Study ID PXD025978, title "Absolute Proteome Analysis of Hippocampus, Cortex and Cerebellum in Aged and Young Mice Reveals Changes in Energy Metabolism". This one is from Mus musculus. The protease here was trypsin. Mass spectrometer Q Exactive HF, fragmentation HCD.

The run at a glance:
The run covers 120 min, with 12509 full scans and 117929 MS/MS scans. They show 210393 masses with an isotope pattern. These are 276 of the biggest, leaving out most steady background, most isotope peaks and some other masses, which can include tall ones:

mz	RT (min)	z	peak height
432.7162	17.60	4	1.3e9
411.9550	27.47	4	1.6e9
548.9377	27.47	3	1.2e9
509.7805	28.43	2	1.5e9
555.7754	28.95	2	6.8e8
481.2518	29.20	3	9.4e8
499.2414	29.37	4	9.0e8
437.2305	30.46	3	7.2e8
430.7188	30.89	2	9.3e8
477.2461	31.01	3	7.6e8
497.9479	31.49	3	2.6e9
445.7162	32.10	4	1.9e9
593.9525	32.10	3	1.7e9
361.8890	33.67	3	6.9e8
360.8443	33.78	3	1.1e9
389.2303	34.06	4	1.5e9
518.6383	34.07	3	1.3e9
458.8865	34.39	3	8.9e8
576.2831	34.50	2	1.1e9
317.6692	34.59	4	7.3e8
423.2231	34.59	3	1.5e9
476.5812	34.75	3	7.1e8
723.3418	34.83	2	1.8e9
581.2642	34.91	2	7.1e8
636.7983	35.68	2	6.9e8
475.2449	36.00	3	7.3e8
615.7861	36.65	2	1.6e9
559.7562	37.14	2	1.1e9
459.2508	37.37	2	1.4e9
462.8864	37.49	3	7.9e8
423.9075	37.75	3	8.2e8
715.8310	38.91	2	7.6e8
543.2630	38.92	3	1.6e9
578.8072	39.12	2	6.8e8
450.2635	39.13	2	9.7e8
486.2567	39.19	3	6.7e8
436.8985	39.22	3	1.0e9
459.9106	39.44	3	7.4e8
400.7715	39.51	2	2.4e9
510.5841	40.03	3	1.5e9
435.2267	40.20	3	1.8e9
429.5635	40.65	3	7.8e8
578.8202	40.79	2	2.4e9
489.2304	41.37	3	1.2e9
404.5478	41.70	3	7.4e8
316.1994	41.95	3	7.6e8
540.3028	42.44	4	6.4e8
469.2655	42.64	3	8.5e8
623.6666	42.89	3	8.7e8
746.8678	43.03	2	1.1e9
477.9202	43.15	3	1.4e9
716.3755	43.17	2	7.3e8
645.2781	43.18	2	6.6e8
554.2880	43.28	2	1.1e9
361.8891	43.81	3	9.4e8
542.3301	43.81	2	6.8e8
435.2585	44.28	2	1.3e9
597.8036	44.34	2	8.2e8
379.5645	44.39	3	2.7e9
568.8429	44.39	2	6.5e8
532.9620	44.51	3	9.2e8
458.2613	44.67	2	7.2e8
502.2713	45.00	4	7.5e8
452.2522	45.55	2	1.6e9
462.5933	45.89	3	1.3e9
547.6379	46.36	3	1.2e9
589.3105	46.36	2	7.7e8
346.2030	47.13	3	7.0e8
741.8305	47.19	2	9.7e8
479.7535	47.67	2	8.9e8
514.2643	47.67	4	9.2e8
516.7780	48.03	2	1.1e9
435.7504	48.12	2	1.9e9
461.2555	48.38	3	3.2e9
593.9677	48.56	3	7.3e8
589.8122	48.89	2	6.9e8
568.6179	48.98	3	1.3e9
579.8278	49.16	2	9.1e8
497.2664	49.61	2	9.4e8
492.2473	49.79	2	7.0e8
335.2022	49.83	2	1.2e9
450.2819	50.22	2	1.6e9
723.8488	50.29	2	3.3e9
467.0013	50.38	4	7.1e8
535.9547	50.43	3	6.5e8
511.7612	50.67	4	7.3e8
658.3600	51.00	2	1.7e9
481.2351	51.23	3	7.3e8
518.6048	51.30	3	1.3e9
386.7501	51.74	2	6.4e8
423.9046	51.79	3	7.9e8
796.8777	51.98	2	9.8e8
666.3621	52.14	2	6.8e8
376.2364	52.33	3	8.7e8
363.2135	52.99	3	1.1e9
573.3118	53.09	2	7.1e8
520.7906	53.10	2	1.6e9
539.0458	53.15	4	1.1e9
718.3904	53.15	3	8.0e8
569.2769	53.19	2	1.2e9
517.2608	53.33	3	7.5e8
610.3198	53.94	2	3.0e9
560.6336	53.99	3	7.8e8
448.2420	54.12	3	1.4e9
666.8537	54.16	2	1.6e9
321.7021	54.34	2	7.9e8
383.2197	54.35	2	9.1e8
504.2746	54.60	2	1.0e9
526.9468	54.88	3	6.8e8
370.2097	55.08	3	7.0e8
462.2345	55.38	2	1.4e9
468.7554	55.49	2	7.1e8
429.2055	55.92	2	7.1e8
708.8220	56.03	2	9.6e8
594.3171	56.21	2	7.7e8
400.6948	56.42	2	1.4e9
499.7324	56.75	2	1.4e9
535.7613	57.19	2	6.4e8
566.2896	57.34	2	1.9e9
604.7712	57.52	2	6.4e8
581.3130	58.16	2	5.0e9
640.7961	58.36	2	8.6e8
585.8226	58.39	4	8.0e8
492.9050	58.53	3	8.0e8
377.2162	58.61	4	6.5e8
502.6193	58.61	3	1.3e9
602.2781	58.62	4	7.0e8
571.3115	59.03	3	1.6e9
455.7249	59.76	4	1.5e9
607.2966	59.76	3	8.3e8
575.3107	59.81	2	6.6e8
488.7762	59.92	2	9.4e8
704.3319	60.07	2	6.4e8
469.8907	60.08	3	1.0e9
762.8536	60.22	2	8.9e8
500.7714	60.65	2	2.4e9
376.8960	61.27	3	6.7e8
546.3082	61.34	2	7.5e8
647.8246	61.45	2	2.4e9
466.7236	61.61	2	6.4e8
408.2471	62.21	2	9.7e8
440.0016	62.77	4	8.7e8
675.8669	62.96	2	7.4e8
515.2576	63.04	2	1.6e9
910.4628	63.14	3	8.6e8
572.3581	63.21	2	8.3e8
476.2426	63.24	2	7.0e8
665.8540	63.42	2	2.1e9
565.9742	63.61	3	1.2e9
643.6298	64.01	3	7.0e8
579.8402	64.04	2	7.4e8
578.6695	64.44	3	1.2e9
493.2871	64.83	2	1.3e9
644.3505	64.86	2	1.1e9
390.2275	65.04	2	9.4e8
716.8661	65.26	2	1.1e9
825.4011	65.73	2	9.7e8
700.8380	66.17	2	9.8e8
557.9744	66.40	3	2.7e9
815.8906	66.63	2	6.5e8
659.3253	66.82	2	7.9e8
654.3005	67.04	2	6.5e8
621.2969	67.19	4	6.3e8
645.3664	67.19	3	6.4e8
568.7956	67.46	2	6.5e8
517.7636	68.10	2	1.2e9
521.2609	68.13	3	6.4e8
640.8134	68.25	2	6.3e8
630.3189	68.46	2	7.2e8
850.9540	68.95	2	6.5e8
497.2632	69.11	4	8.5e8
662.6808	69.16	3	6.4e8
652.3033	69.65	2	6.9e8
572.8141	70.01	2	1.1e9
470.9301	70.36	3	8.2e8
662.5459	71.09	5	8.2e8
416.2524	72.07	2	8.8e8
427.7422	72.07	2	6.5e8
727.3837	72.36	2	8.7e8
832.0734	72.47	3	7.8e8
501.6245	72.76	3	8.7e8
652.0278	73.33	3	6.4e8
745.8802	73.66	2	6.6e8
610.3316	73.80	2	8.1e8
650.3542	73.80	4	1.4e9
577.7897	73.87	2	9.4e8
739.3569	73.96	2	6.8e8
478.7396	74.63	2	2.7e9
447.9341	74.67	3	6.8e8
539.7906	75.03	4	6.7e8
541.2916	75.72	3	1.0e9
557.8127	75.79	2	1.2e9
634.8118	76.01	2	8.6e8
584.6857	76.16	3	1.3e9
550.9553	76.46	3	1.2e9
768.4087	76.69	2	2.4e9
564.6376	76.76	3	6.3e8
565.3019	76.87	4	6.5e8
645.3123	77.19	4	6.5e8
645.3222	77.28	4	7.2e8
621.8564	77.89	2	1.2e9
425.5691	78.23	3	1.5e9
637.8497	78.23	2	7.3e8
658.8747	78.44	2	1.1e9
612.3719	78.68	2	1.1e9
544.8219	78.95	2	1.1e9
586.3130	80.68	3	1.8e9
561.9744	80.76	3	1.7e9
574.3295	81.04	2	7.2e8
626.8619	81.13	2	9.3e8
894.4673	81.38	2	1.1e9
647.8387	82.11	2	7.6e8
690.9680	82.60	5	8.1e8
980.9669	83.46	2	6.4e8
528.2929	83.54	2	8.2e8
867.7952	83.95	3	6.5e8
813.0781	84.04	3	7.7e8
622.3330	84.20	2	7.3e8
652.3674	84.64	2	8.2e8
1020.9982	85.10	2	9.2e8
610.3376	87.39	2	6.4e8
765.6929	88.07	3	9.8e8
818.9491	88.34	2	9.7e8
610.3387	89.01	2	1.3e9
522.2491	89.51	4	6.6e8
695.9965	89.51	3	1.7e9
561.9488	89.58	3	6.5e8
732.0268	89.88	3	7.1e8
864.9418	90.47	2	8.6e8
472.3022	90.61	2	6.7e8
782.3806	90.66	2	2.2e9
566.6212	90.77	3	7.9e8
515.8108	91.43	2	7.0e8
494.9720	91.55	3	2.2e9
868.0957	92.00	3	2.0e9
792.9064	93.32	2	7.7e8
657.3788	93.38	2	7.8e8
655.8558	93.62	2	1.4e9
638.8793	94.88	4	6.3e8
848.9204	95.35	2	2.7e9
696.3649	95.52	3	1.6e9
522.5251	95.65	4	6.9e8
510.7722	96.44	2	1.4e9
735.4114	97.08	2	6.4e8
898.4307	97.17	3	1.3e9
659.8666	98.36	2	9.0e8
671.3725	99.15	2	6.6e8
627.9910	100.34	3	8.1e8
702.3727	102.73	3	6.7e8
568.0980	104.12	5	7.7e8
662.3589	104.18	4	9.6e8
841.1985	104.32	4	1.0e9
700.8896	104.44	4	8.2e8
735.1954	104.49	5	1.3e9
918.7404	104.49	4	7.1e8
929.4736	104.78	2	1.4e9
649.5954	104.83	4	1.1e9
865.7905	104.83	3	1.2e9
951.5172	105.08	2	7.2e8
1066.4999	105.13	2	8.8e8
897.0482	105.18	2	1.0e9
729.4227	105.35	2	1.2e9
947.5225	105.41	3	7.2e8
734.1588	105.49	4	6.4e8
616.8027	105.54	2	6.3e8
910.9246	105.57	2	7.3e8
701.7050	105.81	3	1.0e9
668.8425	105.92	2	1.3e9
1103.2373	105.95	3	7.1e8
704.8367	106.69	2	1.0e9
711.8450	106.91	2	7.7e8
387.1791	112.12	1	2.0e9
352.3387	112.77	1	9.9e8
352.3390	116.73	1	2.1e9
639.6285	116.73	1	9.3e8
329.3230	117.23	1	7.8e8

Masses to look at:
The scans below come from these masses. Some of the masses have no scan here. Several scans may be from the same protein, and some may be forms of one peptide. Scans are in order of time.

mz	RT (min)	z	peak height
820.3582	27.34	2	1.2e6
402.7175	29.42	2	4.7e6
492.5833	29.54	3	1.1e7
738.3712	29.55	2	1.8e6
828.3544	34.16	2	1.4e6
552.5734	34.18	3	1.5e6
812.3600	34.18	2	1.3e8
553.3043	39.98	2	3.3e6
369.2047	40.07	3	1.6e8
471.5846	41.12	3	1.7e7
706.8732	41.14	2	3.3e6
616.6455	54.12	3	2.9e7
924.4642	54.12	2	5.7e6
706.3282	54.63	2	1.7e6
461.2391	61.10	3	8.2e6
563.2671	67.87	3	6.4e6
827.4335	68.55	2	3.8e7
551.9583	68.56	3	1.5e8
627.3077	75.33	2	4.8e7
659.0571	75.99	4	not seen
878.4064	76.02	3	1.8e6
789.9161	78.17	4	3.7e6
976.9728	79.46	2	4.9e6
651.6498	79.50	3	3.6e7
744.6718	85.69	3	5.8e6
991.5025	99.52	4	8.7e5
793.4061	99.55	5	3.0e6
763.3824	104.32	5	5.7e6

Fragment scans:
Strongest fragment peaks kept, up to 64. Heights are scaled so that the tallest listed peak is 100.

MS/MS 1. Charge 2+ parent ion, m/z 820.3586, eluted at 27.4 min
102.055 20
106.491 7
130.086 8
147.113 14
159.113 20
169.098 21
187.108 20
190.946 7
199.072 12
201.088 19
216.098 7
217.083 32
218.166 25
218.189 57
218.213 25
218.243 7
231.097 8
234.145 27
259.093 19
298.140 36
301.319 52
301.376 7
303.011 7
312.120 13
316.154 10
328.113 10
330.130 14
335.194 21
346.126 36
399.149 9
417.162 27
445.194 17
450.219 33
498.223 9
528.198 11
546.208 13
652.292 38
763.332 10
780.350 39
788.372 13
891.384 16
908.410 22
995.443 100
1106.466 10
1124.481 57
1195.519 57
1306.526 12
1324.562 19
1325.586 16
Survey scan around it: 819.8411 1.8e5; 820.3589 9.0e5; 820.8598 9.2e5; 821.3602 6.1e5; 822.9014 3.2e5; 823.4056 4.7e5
Marked peaks:
ion	m/z
y1	147.113
y2	234.145
y3	335.194
y4	450.219
y5	652.292
y6	780.350
y7	908.410
y8	995.443
y8++	498.223
y9	1124.481
y10	1195.519
y11	1324.562
b2	187.108
b3	316.154
b4	445.194
y1-NH3	130.086
y6-NH3	763.332
y7-NH3	891.384
y9-H2O	1106.466
b2-H2O	169.098
b3-H2O	298.140
a2	159.113
internal SE-H2O	199.072
internal EA	201.088
internal SQ	216.098
internal SE	217.083
internal EE-CO	231.097
internal EE	259.093
internal EEA-H2O	312.120
internal SEE-H2O	328.113
internal EEA	330.130
internal SEE	346.126
internal SEEA	417.162
imm. E	102.055
Candidate peptides:
- VSEEAESQQW(+15.99)DTSK - 0.90
Protein: Spectrin beta chain, non-erythrocytic 1 (Sptbn1, Q62261)

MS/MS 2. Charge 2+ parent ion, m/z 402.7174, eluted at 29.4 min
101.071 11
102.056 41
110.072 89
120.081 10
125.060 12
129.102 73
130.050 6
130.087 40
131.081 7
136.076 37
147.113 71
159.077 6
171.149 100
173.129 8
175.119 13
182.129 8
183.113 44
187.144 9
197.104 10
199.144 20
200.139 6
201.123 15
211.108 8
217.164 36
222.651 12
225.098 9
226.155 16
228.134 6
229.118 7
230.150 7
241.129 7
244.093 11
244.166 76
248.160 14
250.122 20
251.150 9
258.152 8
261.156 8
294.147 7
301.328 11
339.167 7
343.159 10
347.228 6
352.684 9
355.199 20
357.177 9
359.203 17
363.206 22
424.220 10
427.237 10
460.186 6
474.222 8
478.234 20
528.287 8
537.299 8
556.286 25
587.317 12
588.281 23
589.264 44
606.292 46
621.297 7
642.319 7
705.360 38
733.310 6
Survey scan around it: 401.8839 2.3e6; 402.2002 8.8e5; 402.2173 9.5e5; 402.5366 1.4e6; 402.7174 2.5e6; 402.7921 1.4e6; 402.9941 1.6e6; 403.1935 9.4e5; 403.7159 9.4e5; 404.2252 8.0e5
Marked peaks:
ion	m/z
y1	147.113
y2	250.122
y3	363.206
y4	478.234
y5	606.292
y6	705.360
b2	199.144
y1-H2O	129.102
y1-NH3	130.087
y5-H2O	588.281
y5-NH3	589.264
b4-H2O	424.220
b5-H2O	537.299
a2	171.149
internal VQD	343.159
internal QDL	357.177
internal QDLC	460.186
imm. Q	101.071
Candidate peptides:
- VVQDLCK - 0.99
Protein: Electron transfer flavoprotein subunit alpha, mitochondrial (Etfa, Q99LC5)

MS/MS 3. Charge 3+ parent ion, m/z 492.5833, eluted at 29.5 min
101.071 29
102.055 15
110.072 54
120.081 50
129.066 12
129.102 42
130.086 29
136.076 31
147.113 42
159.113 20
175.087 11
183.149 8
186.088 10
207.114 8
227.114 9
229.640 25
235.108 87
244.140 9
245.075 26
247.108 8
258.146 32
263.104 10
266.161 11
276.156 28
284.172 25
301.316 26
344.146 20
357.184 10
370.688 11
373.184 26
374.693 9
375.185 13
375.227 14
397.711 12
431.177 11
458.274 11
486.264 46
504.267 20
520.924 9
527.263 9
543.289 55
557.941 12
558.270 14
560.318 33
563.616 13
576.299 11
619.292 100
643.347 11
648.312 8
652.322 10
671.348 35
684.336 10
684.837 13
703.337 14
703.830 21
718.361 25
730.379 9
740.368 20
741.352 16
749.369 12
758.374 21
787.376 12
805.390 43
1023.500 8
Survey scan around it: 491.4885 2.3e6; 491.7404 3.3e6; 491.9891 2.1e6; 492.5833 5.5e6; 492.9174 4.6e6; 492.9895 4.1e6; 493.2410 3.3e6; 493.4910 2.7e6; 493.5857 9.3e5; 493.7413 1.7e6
Marked peaks:
ion	m/z
y1	147.113
y2	276.156
y3	375.227
y4	504.267
y5	619.292
y6	718.361
y7	805.390
b2	244.140
b3	373.184
b4	486.264
b5	543.289
b6	671.348
b7	758.374
y1-H2O	129.102
y1-NH3	130.086
y2-H2O	258.146
y7-H2O	787.376
b2-NH3	227.114
b7-H2O	740.368
b7-NH3	741.352
b7-H2O++	370.688
a4	458.274
a7	730.379
internal GQ	186.088
internal DE	245.075
internal VDE	344.146
internal SVDE	431.177
imm. Q	101.071
imm. E	102.055
Candidate peptides:
- SREIGQSVDEVEK - 0.99
Protein: Spectrin beta chain, non-erythrocytic 1 (Sptbn1, Q62261)

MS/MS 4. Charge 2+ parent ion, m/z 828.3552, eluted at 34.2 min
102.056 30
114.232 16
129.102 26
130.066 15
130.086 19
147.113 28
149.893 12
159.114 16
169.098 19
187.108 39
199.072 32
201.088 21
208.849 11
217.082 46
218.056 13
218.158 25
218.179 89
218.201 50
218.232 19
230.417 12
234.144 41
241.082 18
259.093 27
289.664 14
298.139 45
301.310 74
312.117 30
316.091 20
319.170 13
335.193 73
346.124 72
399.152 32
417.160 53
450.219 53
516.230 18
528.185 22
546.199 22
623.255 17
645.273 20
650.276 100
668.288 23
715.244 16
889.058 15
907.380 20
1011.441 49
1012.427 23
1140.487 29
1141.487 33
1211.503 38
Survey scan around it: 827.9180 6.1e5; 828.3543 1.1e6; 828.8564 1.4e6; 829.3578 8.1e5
Against scan 1, this peptide measures about 15.99 Da heavier. Recurring here: scan 1's b2, y1, y2, y3 and y4. Moved by the same mass: scan 1's y5 to 668.288, y8 to 1011.441, y9 to 1140.487.
Marked peaks:
ion	m/z
y1	147.113
y2	234.144
y3	335.193
y4	450.219
y5	668.288
y8	1011.441
y9	1140.487
b2	187.108
b5	516.230
b6	645.273
y1-H2O	129.102
y1-NH3	130.086
y5-H2O	650.276
y7-NH3	907.380
b2-H2O	169.098
b3-H2O	298.139
a2	159.114
internal SE-H2O	199.072
internal EA	201.088
internal SE	217.082
internal EE-H2O	241.082
internal EE	259.093
internal SEE	346.124
internal SEEA	417.160
imm. E	102.056
y9 13C	1141.487
Candidate peptides:
- VSEEAESQQW(+31.99)DTSK - 0.90
Protein: Spectrin beta chain, non-erythrocytic 1 (Sptbn1, Q62261)

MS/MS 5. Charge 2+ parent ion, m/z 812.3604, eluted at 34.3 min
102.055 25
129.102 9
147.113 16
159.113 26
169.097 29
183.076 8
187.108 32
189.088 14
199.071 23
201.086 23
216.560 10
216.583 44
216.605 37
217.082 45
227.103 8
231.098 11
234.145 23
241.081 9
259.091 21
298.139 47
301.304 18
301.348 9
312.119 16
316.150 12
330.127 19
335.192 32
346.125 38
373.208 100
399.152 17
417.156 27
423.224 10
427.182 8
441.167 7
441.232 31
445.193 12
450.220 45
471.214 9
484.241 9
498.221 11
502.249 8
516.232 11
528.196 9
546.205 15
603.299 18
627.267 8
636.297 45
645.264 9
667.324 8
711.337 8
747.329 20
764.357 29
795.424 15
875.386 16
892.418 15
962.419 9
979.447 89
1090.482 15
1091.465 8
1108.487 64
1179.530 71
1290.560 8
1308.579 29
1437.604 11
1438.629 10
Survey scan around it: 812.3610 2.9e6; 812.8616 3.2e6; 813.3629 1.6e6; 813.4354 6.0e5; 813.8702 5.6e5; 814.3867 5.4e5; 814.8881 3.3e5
Compared with scan 1, the neutral mass is about 16.00 Da lighter. The peaks in common include scan 1's b2, b3, b4, y1, y2, y3 and y4. Shifted by that mass: that scan's y5 to 636.297, y6 to 764.357, y7 to 892.418, y8 to 979.447, y9 to 1108.487.
Marked peaks:
ion	m/z
y1	147.113
y2	234.145
y3	335.192
y4	450.220
y5	636.297
y6	764.357
y7	892.418
y8	979.447
y9	1108.487
y10	1179.530
y11	1308.579
y12	1437.604
b2	187.108
b3	316.150
b4	445.193
b5	516.232
b6	645.264
y1-H2O	129.102
y6-NH3	747.329
y7-NH3	875.386
y8-NH3	962.419
y9-H2O	1090.482
y9-NH3	1091.465
y11-H2O	1290.560
b2-H2O	169.097
b3-H2O	298.139
b4-H2O	427.182
b5-H2O	498.221
b6-H2O	627.267
a2	159.113
internal EA-H2O	183.076
internal TS	189.088
internal SE-H2O	199.071
internal EA	201.086
internal SE	217.082
internal EE-CO	231.098
internal EE-H2O	241.081
internal EE	259.091
internal EEA-H2O	312.119
internal EEA	330.127
internal SEE	346.125
imm. E	102.055
Candidate peptides:
- VSEEAESQQWDTSK - 0.99
Protein: Spectrin beta chain, non-erythrocytic 1 (Sptbn1, Q62261)

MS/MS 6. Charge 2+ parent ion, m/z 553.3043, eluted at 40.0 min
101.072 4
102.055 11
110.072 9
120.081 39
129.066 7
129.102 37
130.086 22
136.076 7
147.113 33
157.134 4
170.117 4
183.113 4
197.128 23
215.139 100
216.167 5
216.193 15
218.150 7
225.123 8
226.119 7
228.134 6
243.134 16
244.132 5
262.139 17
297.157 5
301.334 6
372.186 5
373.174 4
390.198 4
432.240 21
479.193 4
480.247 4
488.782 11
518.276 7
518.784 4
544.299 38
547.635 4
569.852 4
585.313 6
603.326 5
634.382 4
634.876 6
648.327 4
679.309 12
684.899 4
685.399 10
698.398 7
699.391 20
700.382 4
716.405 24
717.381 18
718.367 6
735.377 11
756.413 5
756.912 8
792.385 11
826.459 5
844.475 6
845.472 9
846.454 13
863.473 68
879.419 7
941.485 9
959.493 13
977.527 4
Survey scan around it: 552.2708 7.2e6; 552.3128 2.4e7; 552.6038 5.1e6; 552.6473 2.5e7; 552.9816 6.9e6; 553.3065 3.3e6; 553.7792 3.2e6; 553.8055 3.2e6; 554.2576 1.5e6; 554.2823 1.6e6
Marked peaks:
ion	m/z
y1	147.113
y2	262.139
y7	863.473
y7++	432.240
y8++	488.782
b2	243.134
b3	390.198
b5	603.326
b6	716.405
b8	959.493
b8++	480.247
y1-H2O	129.102
y1-NH3	130.086
y2-H2O	244.132
y3-H2O	372.186
y3-NH3	373.174
y7-NH3	846.454
b2-H2O	225.123
b5-H2O	585.313
b6-H2O	698.398
b7-H2O	826.459
b8-H2O	941.485
a1	102.055
a2	215.139
prec-H2O++	544.299
imm. Q	101.072
imm. F	120.081
Candidate peptides:
- EIFGRIQDK - 0.99
Protein: Spectrin beta chain, non-erythrocytic 1 (Sptbn1, Q62261)

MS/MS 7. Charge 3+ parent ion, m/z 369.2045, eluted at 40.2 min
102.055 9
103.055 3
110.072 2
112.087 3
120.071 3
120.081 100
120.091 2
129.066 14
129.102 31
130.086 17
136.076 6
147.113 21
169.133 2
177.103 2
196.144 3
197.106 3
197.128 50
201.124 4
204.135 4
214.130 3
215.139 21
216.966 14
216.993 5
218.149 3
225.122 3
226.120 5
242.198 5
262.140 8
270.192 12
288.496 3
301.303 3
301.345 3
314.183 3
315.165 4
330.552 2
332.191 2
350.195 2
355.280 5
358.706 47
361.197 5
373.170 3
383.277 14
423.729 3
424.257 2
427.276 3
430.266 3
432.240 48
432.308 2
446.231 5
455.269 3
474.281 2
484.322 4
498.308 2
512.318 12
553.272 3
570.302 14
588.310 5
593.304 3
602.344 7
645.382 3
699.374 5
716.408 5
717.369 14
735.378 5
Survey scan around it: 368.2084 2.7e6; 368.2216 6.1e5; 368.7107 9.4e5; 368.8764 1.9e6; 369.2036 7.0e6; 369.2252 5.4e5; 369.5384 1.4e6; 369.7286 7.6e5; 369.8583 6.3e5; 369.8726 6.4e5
Same neutral mass as scan 6, in a different charge state and at about the same time. Shared peaks include scan 6's b6, y1, y2 and y7++.
Marked peaks:
ion	m/z
y1	147.113
y2	262.140
y7++	432.240
y7+++	288.496
b6	716.408
b6++	358.706
y1-H2O	129.102
y1-NH3	130.086
y3-NH3	373.170
y7-NH3++	423.729
b2-H2O	225.122
b6-NH3++	350.195
a1	102.055
a2	215.139
internal GR	214.130
internal RI-CO	242.198
internal RI	270.192
internal FGR	361.197
internal GRIQ	455.269
internal IFGR	474.281
imm. R-NH3	112.087
imm. F	120.081
Candidate peptides:
- EIFGRIQDK - 0.99
Protein: Spectrin beta chain, non-erythrocytic 1 (Sptbn1, Q62261)

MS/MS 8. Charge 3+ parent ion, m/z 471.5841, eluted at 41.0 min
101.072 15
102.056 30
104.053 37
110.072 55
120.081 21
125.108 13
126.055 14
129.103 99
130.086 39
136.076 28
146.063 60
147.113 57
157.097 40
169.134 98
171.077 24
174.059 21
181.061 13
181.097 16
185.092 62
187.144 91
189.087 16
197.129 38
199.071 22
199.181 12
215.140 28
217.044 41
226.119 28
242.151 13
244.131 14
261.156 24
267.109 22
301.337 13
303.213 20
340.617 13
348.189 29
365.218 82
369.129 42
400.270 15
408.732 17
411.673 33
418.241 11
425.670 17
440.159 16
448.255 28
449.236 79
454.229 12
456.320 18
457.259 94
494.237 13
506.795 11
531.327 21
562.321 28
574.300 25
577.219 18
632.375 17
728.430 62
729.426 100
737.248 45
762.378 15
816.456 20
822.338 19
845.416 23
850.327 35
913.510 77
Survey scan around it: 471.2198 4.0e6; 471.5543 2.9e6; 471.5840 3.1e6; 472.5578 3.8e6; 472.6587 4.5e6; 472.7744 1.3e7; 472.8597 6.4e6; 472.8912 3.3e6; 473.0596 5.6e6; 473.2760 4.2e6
Marked peaks:
ion	m/z
y1	147.113
y2	303.213
y3	418.241
y4	531.327
y5	632.375
y6	729.426
y6++	365.218
y7	816.456
y7++	408.732
y8	913.510
y8++	457.259
y9++	506.795
y1-H2O	129.103
y1-NH3	130.086
y8-H2O++	448.255
b2-H2O	199.071
a1	102.056
a2	189.087
Candidate peptides:
- ESSPVPSPTLDRK - 0.99
Protein: Spectrin beta chain, non-erythrocytic 1 (Sptbn1, Q62261)

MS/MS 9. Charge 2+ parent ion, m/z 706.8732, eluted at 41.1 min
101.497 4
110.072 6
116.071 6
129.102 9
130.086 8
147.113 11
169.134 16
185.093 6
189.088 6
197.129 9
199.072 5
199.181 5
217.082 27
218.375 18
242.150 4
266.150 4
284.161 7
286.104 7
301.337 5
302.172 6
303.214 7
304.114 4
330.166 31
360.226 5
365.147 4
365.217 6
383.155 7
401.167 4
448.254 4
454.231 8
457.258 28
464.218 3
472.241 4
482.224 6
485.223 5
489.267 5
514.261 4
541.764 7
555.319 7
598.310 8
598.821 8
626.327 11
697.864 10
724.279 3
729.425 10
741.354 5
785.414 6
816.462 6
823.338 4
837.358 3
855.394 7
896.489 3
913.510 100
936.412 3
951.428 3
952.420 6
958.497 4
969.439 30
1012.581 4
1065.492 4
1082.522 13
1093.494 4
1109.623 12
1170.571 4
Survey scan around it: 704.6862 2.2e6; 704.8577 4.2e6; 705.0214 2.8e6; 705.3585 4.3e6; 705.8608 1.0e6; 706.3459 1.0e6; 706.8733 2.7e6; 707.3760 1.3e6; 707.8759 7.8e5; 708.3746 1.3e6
Same neutral mass as scan 8, in a different charge state and at about the same time. Shared peaks include that scan's y1, y2, y6, y6++, y7, y8 and y8++.
Marked peaks:
ion	m/z
y1	147.113
y2	303.214
y6	729.425
y6++	365.217
y7	816.462
y8	913.510
y8++	457.258
y9	1012.581
y10	1109.623
y10++	555.319
b2	217.082
b3	304.114
b4	401.167
y1-H2O	129.102
y1-NH3	130.086
y8-NH3	896.489
y8-H2O++	448.254
b2-H2O	199.072
b3-H2O	286.104
b4-H2O	383.155
b5-H2O	482.224
a2	189.088
prec-H2O++	697.864
internal PV-CO	169.134
internal SP	185.093
internal PV	197.129
internal SPV-H2O	266.150
internal SPV	284.161
internal TLD	330.166
Candidate peptides:
- ESSPVPSPTLDRK - 0.99
Protein: Spectrin beta chain, non-erythrocytic 1 (Sptbn1, Q62261)

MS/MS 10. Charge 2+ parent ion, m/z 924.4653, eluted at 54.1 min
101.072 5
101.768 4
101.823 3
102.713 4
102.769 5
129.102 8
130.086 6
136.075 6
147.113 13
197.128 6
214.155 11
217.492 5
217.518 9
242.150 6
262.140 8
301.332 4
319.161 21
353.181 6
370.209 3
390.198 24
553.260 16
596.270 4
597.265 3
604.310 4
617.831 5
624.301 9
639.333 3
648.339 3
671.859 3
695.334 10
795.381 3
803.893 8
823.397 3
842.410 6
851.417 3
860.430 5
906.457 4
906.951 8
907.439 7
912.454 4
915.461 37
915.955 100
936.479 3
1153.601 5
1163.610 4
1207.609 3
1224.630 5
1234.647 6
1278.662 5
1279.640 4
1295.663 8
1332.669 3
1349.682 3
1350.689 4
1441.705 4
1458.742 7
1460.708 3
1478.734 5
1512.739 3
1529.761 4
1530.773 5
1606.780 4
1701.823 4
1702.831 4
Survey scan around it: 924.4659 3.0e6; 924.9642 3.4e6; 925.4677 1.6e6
Marked peaks:
ion	m/z
y1	147.113
y2	262.140
y3	319.161
y4	390.198
y5	553.260
y6	624.301
y7	695.334
y8	823.397
y9	936.479
y11	1163.610
y12	1234.647
y12++	617.831
y13	1349.682
y14	1478.734
y15	1606.780
y15++	803.893
y16++	860.430
b2	242.150
b3	370.209
b8	912.454
b10	1153.601
b11	1224.630
b12	1295.663
b12++	648.339
b13	1458.742
b14	1529.761
b16	1701.823
b16++	851.417
y1-H2O	129.102
y1-NH3	130.086
y13-NH3	1332.669
y14-H2O	1460.708
y15-NH3++	795.381
y16-NH3	1702.831
b3-NH3	353.181
b5-H2O	596.270
b11-NH3	1207.609
b11-NH3++	604.310
b12-NH3	1278.662
b12-H2O++	639.333
b13-NH3	1441.705
b14-NH3	1512.739
b16-H2O++	842.410
a1	101.072
a2	214.155
prec-H2O++	915.461
prec-NH3++	915.955
imm. Y	136.075
y13 13C	1350.689
b14 13C	1530.773
Candidate peptides:
- QLQEDAARLQAAYAGDK - 0.99
Protein: Spectrin beta chain, non-erythrocytic 1 (Sptbn1, Q62261)

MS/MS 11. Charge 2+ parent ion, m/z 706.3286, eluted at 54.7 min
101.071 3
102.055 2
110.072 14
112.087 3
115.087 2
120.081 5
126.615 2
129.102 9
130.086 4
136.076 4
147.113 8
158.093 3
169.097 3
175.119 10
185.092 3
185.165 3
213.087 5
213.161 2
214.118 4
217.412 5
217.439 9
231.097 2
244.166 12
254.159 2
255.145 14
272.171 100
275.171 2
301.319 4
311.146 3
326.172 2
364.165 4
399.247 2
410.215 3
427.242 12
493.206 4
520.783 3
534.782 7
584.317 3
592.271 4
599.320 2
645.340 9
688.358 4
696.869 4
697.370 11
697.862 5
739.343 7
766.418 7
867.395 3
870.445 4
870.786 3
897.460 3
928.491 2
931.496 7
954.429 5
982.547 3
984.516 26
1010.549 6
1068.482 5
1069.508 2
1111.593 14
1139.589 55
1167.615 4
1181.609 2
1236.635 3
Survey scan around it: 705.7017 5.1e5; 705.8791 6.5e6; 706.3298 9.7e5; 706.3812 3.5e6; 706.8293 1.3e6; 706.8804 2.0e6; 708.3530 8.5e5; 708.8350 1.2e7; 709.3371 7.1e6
Marked peaks:
ion	m/z
y1	147.113
y3	364.165
y4	493.206
y5	592.271
y6	739.343
y7	867.395
y8	954.429
y9	1068.482
b2	231.097
y1-H2O	129.102
y1-NH3	130.086
b2-H2O	213.087
b3-H2O	326.172
a1	102.055
imm. Q	101.071
imm. F	120.081
Candidate peptides:
- ETLNSQFVENCK - 0.90
Protein: Mitochondrial ubiquitin ligase activator of NFKB 1 (Mul1, Q8VCM5)
Likely also present: VNGRPLEMIEPR (2+, m/z 705.88): y1 175.119, b2 214.118, y2 272.171, b4 427.242, y5 645.340, b7 766.418, b8 897.460, y8 984.516, b9 1010.549, b10 1139.589, b11 1236.635

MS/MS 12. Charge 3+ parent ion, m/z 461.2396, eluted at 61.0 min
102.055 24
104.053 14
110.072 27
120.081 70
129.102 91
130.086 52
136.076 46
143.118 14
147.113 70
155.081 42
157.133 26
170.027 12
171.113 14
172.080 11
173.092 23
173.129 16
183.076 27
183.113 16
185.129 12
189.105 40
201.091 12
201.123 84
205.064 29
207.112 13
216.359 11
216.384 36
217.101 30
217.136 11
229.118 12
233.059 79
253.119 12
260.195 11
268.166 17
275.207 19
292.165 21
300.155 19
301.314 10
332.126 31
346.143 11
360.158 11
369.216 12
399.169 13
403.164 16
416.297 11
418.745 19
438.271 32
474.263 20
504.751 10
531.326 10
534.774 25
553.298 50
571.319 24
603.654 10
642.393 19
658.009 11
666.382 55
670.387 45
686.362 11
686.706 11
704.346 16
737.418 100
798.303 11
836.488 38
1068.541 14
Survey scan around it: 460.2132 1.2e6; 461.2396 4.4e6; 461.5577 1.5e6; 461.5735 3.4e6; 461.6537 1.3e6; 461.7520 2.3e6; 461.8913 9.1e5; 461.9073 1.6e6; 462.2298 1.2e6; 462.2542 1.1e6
Marked peaks:
ion	m/z
y1	147.113
y2	275.207
y3	438.271
y4	553.298
y5	666.382
y6	737.418
y6++	369.216
y7	836.488
y7++	418.745
y9	1068.541
y9++	534.774
y1-H2O	129.102
y1-NH3	130.086
y8-H2O++	474.263
b2-H2O	183.076
b4-H2O	399.169
a1	102.055
a2	173.092
internal EVA	300.155
internal CEV	332.126
internal ICE	346.143
internal CEVA	403.164
imm. Y	136.076
Candidate peptides:
- EAICEVALDYKK - 0.99
Protein: Spectrin beta chain, non-erythrocytic 1 (Sptbn1, Q62261)

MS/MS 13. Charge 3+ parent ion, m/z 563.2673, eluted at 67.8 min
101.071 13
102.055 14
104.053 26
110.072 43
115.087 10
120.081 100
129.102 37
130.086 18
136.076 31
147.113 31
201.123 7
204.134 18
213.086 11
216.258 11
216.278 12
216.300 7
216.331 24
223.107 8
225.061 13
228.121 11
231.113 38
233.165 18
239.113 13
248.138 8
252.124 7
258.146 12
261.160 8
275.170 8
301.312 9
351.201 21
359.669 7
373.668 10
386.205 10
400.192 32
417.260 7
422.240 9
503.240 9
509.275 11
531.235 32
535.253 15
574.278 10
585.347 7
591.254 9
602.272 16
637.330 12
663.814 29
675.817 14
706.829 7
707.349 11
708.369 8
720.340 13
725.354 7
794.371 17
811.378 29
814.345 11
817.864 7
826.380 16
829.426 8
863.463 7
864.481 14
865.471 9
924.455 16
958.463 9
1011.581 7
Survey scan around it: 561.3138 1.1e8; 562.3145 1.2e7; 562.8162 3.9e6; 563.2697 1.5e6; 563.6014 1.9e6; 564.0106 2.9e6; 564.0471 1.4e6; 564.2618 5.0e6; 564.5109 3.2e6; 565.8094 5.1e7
Marked peaks:
ion	m/z
y1	147.113
y2	204.134
y3	351.201
y4	422.240
y5	509.275
y7	637.330
y8	708.369
y9	811.378
y10	924.455
y14++	706.829
y1-H2O	129.102
y1-NH3	130.086
b6-H2O++	373.668
a1	101.071
a2	248.138
imm. H	110.072
imm. F	120.081
imm. Y	136.076
Candidate peptides:
- QFSYTHICAGASAFGK - 0.99
Protein: Electron transfer flavoprotein subunit alpha, mitochondrial (Etfa, Q99LC5)
Likely also present: ERNMAPDLRQDFNMMEQK (4+, m/z 564.01): y2 275.170, b3 400.192, b4 531.235, y4 535.253, b5 602.272, b7 814.345

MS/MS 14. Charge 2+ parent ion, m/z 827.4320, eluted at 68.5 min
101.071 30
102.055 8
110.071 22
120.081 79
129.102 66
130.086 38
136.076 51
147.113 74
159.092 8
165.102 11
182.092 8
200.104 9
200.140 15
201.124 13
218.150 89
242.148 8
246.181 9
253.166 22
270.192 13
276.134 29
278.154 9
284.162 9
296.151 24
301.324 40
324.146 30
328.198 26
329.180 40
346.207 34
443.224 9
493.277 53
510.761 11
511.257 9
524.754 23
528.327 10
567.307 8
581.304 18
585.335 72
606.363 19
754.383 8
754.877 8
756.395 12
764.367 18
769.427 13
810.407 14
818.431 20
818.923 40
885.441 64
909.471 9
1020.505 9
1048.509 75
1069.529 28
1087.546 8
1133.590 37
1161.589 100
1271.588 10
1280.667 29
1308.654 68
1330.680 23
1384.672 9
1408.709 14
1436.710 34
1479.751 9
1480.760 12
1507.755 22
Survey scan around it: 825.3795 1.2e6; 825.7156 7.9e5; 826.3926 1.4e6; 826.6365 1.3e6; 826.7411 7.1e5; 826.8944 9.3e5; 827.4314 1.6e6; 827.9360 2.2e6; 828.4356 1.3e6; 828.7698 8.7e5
Marked peaks:
ion	m/z
y1	147.113
y2	218.150
y3	346.207
y4	493.277
y5	606.363
y6	769.427
y9	1069.529
y11	1271.588
y12	1384.672
b2	270.192
b5	585.335
b7	756.395
b8	885.441
b8++	443.224
b9	1048.509
b9++	524.754
b10	1161.589
b10++	581.304
b11	1308.654
b12	1436.710
b13	1507.755
b13++	754.383
y1-H2O	129.102
y1-NH3	130.086
y2-H2O	200.140
y2-NH3	201.124
y3-H2O	328.198
y3-NH3	329.180
b2-NH3	253.166
a9	1020.505
a10	1133.590
a11	1280.667
a13	1479.751
prec-H2O++	818.431
prec-NH3++	818.923
internal QA	200.104
internal FQ	276.134
imm. Q	101.071
imm. E	102.055
imm. F	120.081
imm. Y	136.076
a13 13C	1480.760
Candidate peptides:
- LRLSDGNEYLFQAK - 0.99
Protein: Spectrin beta chain, non-erythrocytic 1 (Sptbn1, Q62261)

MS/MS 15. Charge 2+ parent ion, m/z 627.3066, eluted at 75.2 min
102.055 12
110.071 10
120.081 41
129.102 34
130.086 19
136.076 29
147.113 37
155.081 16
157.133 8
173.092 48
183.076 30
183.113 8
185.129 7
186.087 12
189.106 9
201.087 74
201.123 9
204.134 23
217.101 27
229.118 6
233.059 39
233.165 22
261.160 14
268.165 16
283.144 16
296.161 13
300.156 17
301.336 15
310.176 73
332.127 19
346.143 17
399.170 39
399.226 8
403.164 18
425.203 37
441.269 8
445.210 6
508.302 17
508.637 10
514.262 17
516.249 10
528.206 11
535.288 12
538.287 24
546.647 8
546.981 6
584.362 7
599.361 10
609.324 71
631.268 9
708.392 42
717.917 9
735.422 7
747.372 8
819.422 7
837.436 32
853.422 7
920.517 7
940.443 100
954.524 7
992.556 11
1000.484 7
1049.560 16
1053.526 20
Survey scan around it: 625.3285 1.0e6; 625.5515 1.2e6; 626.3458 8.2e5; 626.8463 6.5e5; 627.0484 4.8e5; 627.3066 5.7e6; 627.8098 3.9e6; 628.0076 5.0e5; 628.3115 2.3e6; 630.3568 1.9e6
Against scan 12, this peptide measures about 128.10 Da lighter. Recurring here: that scan's y1. Shifted by that mass: that scan's y3 to 310.176 (y2 here), y4 to 425.203 (y3 here), y5 to 538.287 (y4 here), y6 to 609.324 (y5 here), y7 to 708.392 (y6 here).
Marked peaks:
ion	m/z
y1	147.113
y2	310.176
y3	425.203
y4	538.287
y5	609.324
y6	708.392
y7	837.436
y8	940.443
y9	1053.526
b2	201.087
y1-H2O	129.102
y1-NH3	130.086
y7-H2O	819.422
b2-H2O	183.076
b3-H2O	296.161
b4-H2O	399.170
a1	102.055
a2	173.092
internal AI-CO	157.133
internal AI	185.129
internal IC-CO	189.106
internal EV-CO	201.123
internal IC	217.101
internal EV	229.118
internal CE	233.059
internal EVA	300.156
internal CEV	332.127
internal ICE	346.143
internal VALD	399.226
internal CEVA	403.164
internal ICEV	445.210
imm. Y	136.076
Candidate peptides:
- EAICEVALDYK - 0.99
Protein: Spectrin beta chain, non-erythrocytic 1 (Sptbn1, Q62261)

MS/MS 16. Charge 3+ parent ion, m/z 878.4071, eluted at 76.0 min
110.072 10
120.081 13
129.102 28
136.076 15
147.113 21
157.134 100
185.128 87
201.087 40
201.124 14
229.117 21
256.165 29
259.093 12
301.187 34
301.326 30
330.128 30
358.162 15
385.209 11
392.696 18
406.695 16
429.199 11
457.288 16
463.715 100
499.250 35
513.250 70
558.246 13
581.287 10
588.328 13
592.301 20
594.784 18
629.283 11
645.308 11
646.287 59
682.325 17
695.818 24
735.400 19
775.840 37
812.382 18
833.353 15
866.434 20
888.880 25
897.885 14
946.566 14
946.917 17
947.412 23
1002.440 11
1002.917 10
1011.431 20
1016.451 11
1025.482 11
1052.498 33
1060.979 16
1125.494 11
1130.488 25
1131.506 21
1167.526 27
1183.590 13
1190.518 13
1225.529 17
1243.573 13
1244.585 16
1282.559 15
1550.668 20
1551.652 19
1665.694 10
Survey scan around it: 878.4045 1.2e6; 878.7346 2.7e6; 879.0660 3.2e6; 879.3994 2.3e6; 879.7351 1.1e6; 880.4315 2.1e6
Marked peaks:
ion	m/z
y1	147.113
y5	645.308
y8	1016.451
y9	1130.488
y10	1243.573
b7	812.382
b7++	406.695
b8++	463.715
b9	1025.482
b9++	513.250
b10++	594.784
b11++	646.287
b12++	695.818
y1-H2O	129.102
imm. H	110.072
imm. F	120.081
imm. Y	136.076
y10 13C	1244.585
Candidate peptides:
- ASSRSWHNVYCVINNQEMGFYK - 0.90
Protein: Spectrin beta chain, non-erythrocytic 1 (Sptbn1, Q62261)
Likely also present: ALAEEVEVQDGPNDDGEMFMRPGK (3+, m/z 878.73): b2 185.128, b3 256.165, y3 301.187, b4 385.209, y4 457.288, y5 588.328, y6 735.400, y7 866.434, y9 1052.498, y10 1167.526, y11 1282.559, y14 1550.668, y15 1665.694

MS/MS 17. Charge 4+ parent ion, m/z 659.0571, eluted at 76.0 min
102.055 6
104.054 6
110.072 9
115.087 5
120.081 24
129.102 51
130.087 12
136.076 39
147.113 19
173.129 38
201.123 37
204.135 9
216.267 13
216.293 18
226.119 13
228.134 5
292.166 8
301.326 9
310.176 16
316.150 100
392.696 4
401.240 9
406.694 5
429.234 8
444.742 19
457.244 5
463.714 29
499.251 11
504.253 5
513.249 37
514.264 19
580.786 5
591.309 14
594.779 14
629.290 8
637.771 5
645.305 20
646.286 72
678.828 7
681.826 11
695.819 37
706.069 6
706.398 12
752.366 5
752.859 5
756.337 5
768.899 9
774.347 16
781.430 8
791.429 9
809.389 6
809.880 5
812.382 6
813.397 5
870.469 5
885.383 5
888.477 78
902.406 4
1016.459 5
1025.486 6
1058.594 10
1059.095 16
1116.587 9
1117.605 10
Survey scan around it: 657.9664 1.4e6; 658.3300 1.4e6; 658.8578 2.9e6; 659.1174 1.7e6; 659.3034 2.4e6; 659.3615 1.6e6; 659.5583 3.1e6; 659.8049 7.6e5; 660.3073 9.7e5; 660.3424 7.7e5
The same neutral mass as scan 16, at another charge and at about the same time. Recurring here: that scan's b9, b9++, b10++, b11++, b12++, y1, y5 and y8.
Marked peaks:
ion	m/z
y1	147.113
y2	310.176
y3	457.244
y4	514.264
y5	645.305
y6	774.347
y7	902.406
y8	1016.459
b7	812.382
b7++	406.694
b8++	463.714
b9	1025.486
b9++	513.249
b10++	594.779
b11++	646.286
b12++	695.819
b13++	752.366
b14++	809.389
y1-H2O	129.102
y1-NH3	130.087
y2-H2O	292.166
y6-H2O	756.337
y7-NH3	885.383
b11-NH3++	637.771
internal IN	228.134
imm. E	102.055
imm. M	104.054
imm. H	110.072
imm. F	120.081
imm. Y	136.076
Candidate peptides:
- ASSRSWHNVYCVINNQEMGFYK - 0.99
Protein: Spectrin beta chain, non-erythrocytic 1 (Sptbn1, Q62261)

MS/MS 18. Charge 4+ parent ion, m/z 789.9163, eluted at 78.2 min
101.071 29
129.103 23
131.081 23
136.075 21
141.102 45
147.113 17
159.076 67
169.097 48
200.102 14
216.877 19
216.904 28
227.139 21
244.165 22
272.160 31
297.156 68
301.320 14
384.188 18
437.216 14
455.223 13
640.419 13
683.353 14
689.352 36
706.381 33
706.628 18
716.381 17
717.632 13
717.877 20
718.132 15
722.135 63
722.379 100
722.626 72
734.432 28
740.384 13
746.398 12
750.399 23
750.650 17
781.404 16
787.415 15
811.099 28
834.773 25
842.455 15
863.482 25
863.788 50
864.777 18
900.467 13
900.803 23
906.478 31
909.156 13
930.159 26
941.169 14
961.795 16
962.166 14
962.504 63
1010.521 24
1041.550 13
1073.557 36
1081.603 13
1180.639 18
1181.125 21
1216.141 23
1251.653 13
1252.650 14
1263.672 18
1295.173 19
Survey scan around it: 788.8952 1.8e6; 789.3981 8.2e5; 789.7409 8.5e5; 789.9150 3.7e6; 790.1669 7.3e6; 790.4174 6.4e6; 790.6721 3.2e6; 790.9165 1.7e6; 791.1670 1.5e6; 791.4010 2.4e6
Marked peaks:
ion	m/z
y1	147.113
y6	734.432
y7	863.482
y8	1010.521
y12++	689.352
y19++	1073.557
y21++	1180.639
y21+++	787.415
y22++	1216.141
y22+++	811.099
y23++	1251.653
y23+++	834.773
y24++	1295.173
y24+++	863.788
y25+++	906.478
y26+++	930.159
y27+++	962.504
y28++++	750.399
b2	159.076
b3	272.160
y1-H2O	129.103
a2	131.081
a3	244.165
internal PAQ	297.156
internal PAQS	384.188
internal PAQSA	455.223
imm. Q	101.071
y28++++ 13C	750.650
Candidate peptides:
- SALPAQSAATLPARTLETPAAQM(+15.99)EGFLNRK - 0.90
Protein: Spectrin beta chain, non-erythrocytic 1 (Sptbn1, Q62261)

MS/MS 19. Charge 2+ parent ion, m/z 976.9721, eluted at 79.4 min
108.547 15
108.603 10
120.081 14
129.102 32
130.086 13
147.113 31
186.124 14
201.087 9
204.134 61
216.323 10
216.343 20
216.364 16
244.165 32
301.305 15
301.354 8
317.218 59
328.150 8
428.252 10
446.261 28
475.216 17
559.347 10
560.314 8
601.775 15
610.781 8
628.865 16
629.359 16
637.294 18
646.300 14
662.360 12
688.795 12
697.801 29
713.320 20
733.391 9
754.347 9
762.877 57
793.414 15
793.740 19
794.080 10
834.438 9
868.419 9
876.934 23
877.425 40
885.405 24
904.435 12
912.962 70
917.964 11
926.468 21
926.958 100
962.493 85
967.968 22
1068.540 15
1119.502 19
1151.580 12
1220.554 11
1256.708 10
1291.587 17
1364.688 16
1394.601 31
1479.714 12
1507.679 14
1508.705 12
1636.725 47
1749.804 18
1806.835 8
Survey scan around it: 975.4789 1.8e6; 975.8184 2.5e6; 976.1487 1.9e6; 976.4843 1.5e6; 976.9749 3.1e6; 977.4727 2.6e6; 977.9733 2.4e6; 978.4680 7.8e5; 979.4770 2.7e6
Marked peaks:
ion	m/z
y1	147.113
y2	204.134
y3	317.218
y4	446.261
y5	559.347
y6	662.360
y7	733.391
y8	834.438
y10	1068.540
y14++	762.877
y16++	876.934
b2	201.087
b8	885.405
b10	1119.502
b11	1220.554
b11++	610.781
b12	1291.587
b12++	646.300
b13	1394.601
b13++	697.801
b14	1507.679
b14++	754.347
b15	1636.725
b16	1749.804
b17	1806.835
y1-H2O	129.102
y1-NH3	130.086
y2-H2O	186.124
y4-H2O	428.252
y16-NH3++	868.419
b11-H2O++	601.775
b12-H2O++	637.294
b13-H2O++	688.795
prec-H2O++	967.968
imm. F	120.081
Candidate peptides:
- AEIDARNDSFTACIELGK - 0.99
Protein: Spectrin beta chain, non-erythrocytic 1 (Sptbn1, Q62261)

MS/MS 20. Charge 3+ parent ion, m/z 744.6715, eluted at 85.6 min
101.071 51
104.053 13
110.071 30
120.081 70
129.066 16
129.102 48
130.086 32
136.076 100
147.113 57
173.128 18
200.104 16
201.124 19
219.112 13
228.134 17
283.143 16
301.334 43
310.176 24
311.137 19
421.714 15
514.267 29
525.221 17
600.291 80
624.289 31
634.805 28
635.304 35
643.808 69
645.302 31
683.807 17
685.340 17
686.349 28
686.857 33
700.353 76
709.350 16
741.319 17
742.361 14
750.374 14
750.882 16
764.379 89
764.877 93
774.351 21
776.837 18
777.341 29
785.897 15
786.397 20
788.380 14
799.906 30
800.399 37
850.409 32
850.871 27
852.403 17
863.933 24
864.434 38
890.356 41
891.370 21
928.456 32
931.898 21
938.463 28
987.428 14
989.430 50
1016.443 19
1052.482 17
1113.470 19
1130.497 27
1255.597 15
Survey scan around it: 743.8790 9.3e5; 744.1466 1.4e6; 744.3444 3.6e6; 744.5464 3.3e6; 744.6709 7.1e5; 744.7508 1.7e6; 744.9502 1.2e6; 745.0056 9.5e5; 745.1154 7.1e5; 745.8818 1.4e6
Against scan 17, the neutral mass is about 401.21 Da lighter. Recurring here: scan 17's y1, y2, y4, y5, y6 and y8. Moved by the same mass: scan 17's b9 to 624.289 (b5 here).
Marked peaks:
ion	m/z
y1	147.113
y2	310.176
y4	514.267
y5	645.302
y6	774.351
y8	1016.443
y9	1130.497
b4	525.221
b5	624.289
b7	890.356
b8	989.430
y1-H2O	129.102
y1-NH3	130.086
y9-NH3	1113.470
b14-H2O++	850.871
imm. Q	101.071
imm. M	104.053
imm. H	110.071
imm. F	120.081
imm. Y	136.076
Candidate peptides:
- SWHNVYCVINNQEMGFYK - 0.99
Protein: Spectrin beta chain, non-erythrocytic 1 (Sptbn1, Q62261)

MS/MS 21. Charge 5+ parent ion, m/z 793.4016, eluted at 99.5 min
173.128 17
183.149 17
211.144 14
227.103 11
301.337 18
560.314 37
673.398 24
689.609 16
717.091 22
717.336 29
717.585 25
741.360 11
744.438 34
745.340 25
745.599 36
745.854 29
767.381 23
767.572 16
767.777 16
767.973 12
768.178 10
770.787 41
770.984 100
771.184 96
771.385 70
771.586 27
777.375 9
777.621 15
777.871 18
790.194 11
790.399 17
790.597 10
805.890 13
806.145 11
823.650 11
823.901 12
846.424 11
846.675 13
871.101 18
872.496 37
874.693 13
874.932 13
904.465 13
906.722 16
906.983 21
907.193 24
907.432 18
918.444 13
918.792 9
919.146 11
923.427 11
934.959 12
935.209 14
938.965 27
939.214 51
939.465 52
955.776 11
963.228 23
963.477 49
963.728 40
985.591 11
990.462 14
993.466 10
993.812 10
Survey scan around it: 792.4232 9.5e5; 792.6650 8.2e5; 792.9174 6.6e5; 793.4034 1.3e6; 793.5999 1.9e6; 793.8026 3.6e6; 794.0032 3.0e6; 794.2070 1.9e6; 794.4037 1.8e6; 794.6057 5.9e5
Marked peaks:
ion	m/z
y5	560.314
y6	673.398
y7	744.438
y8	872.496
y9	985.591
y22+++	871.101
y33^5	770.787
b2	211.144
b13++	741.360
b25+++	993.466
y16-NH3++	918.444
a2	183.149
y33^5 13C	770.984
y33^5 13C2	771.184
y33^5 13C3	771.385
Candidate peptides:
- LPEELGRDQNTVETLQRMHTTFEHDIQALGTQVR - 0.60
Protein: Spectrin beta chain, non-erythrocytic 1 (Sptbn1, Q62261), if the peptide is right

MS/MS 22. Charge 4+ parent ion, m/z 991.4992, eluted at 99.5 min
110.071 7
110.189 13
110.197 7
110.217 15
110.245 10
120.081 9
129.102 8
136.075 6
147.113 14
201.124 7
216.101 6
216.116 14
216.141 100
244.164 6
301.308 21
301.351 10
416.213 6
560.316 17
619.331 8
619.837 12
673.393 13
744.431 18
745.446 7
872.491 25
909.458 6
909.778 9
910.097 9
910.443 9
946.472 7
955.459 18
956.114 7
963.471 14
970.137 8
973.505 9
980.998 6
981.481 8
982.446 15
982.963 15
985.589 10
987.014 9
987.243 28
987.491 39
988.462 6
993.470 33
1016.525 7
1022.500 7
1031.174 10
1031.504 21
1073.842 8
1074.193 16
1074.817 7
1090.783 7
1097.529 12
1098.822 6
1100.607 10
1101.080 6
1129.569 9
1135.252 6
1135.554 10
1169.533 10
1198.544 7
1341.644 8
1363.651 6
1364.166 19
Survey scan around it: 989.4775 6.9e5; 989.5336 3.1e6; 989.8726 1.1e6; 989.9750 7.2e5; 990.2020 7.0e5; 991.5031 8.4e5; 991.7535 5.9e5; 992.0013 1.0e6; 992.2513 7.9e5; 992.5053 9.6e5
Marked peaks:
ion	m/z
y5	560.316
y6	673.393
y7	744.431
y8	872.491
y9	985.589
y10	1100.607
y11++	619.331
b23++	1363.651
b23+++	909.458
b25+++	993.470
b26+++	1031.174
b27+++	1073.842
b28+++	1097.529
b10-NH3	1135.554
prec-H2O++++	987.014
prec-NH3++++	987.243
imm. H	110.071
imm. F	120.081
y11++ 13C	619.837
prec-NH3++++ 13C	987.491
b26+++ 13C	1031.504
Candidate peptides:
- LPEELGRDQNTVETLQRMHTTFEHDIQALGTQVR - 0.60
Protein: Spectrin beta chain, non-erythrocytic 1 (Sptbn1, Q62261), if the peptide is right

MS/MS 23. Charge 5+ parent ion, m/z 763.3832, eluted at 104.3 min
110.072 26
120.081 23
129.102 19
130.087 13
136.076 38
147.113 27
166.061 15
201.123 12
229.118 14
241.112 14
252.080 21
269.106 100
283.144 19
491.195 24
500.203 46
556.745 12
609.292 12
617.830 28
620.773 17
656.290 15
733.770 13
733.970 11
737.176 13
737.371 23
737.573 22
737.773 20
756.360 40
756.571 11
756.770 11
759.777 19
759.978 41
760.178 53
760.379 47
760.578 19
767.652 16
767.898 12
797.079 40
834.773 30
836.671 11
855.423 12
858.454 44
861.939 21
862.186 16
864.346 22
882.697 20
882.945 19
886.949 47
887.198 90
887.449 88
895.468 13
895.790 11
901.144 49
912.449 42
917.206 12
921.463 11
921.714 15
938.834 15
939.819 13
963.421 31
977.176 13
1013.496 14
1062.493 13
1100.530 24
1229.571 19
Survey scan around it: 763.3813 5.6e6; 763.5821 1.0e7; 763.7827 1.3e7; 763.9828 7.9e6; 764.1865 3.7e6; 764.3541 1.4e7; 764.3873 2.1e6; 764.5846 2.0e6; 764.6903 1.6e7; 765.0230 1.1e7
Marked peaks:
ion	m/z
y1	147.113
y12++	617.830
y22+++	797.079
y23+++	834.773
y24+++	858.454
y25+++	901.144
y26+++	938.834
y27+++	977.176
y33^5	737.176
b2	269.106
b8++	500.203
b9++	556.745
b10++	620.773
b11++	656.290
y1-H2O	129.102
y1-NH3	130.087
b8-H2O++	491.195
a2	241.112
prec-H2O^5	759.777
prec-NH3^5	759.978
imm. H	110.072
imm. F	120.081
imm. Y	136.076
y33^5 13C	737.371
y33^5 13C2	737.573
y33^5 13C3	737.773
prec-NH3^5 13C	760.178
prec-NH3^5 13C2	760.379
prec-NH3^5 13C3	760.578
Candidate peptides:
- MHTTFEHDIQALGTQVRQLQEDAARLQAAYAGDK - 0.90
Protein: Spectrin beta chain, non-erythrocytic 1 (Sptbn1, Q62261)
Likely also present: WGEAGAEYVVESTGVFTTMEK (3+, m/z 764.36): y5 609.292, y6 756.360, y7 855.423, b8 864.346, y8 912.449, b9 963.421, y9 1013.496, b10 1062.493, y10 1100.530, y11 1229.571

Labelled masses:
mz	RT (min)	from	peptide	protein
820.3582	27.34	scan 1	VSEEAESQQW(+15.99)DTSK	Sptbn1
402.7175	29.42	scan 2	VVQDLCK	Etfa
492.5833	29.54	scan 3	SREIGQSVDEVEK	Sptbn1
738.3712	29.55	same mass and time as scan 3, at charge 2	SREIGQSVDEVEK	Sptbn1
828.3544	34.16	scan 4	VSEEAESQQW(+31.99)DTSK	Sptbn1
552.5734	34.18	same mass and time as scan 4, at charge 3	VSEEAESQQW(+31.99)DTSK	Sptbn1
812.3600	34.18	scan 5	VSEEAESQQWDTSK	Sptbn1
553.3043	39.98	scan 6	EIFGRIQDK	Sptbn1
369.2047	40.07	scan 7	EIFGRIQDK	Sptbn1
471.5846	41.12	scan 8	ESSPVPSPTLDRK	Sptbn1
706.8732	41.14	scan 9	ESSPVPSPTLDRK	Sptbn1
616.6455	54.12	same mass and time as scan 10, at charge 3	QLQEDAARLQAAYAGDK	Sptbn1
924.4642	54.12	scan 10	QLQEDAARLQAAYAGDK	Sptbn1
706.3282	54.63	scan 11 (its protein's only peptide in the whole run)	ETLNSQFVENCK	Mul1 (rests on one peptide)
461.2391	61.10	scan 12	EAICEVALDYKK	Sptbn1
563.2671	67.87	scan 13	QFSYTHICAGASAFGK	Etfa
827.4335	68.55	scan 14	LRLSDGNEYLFQAK	Sptbn1
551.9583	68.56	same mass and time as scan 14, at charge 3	LRLSDGNEYLFQAK	Sptbn1
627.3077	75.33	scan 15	EAICEVALDYK	Sptbn1
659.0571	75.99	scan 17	ASSRSWHNVYCVINNQEMGFYK	Sptbn1
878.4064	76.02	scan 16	ASSRSWHNVYCVINNQEMGFYK	Sptbn1
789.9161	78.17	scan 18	SALPAQSAATLPARTLETPAAQM(+15.99)EGFLNRK	Sptbn1
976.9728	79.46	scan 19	AEIDARNDSFTACIELGK	Sptbn1
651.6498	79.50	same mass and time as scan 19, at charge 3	AEIDARNDSFTACIELGK	Sptbn1
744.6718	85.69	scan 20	SWHNVYCVINNQEMGFYK	Sptbn1
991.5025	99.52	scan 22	LPEELGRDQNTVETLQRMHTTFEHDIQALGTQVR (uncertain)	Sptbn1, if the peptide is right
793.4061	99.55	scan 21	LPEELGRDQNTVETLQRMHTTFEHDIQALGTQVR (uncertain)	Sptbn1, if the peptide is right
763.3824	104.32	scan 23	MHTTFEHDIQALGTQVRQLQEDAARLQAAYAGDK	Sptbn1

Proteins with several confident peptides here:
- Scans 1, 3, 4, 5, 6, 7, 8, 9, 10, 12, 14, 15, 16, 17, 18, 19, 20 and 23: 13 peptides of Spectrin beta chain, non-erythrocytic 1 (Sptbn1, Q62261). These scans cover residues 1816-1824, 1845-1878, 1958-1975, 2042-2054, 2109-2122, 2162-2174, 2177-2206, 2216-2237, 2258-2269 and 2276-2289 of its 2363 residues. Scans 21 and 22 may belong here too.
- Scans 2 and 13: 2 peptides of Electron transfer flavoprotein subunit alpha, mitochondrial (Etfa, Q99LC5). These scans cover residues 63-69 and 102-117 of its 333 residues.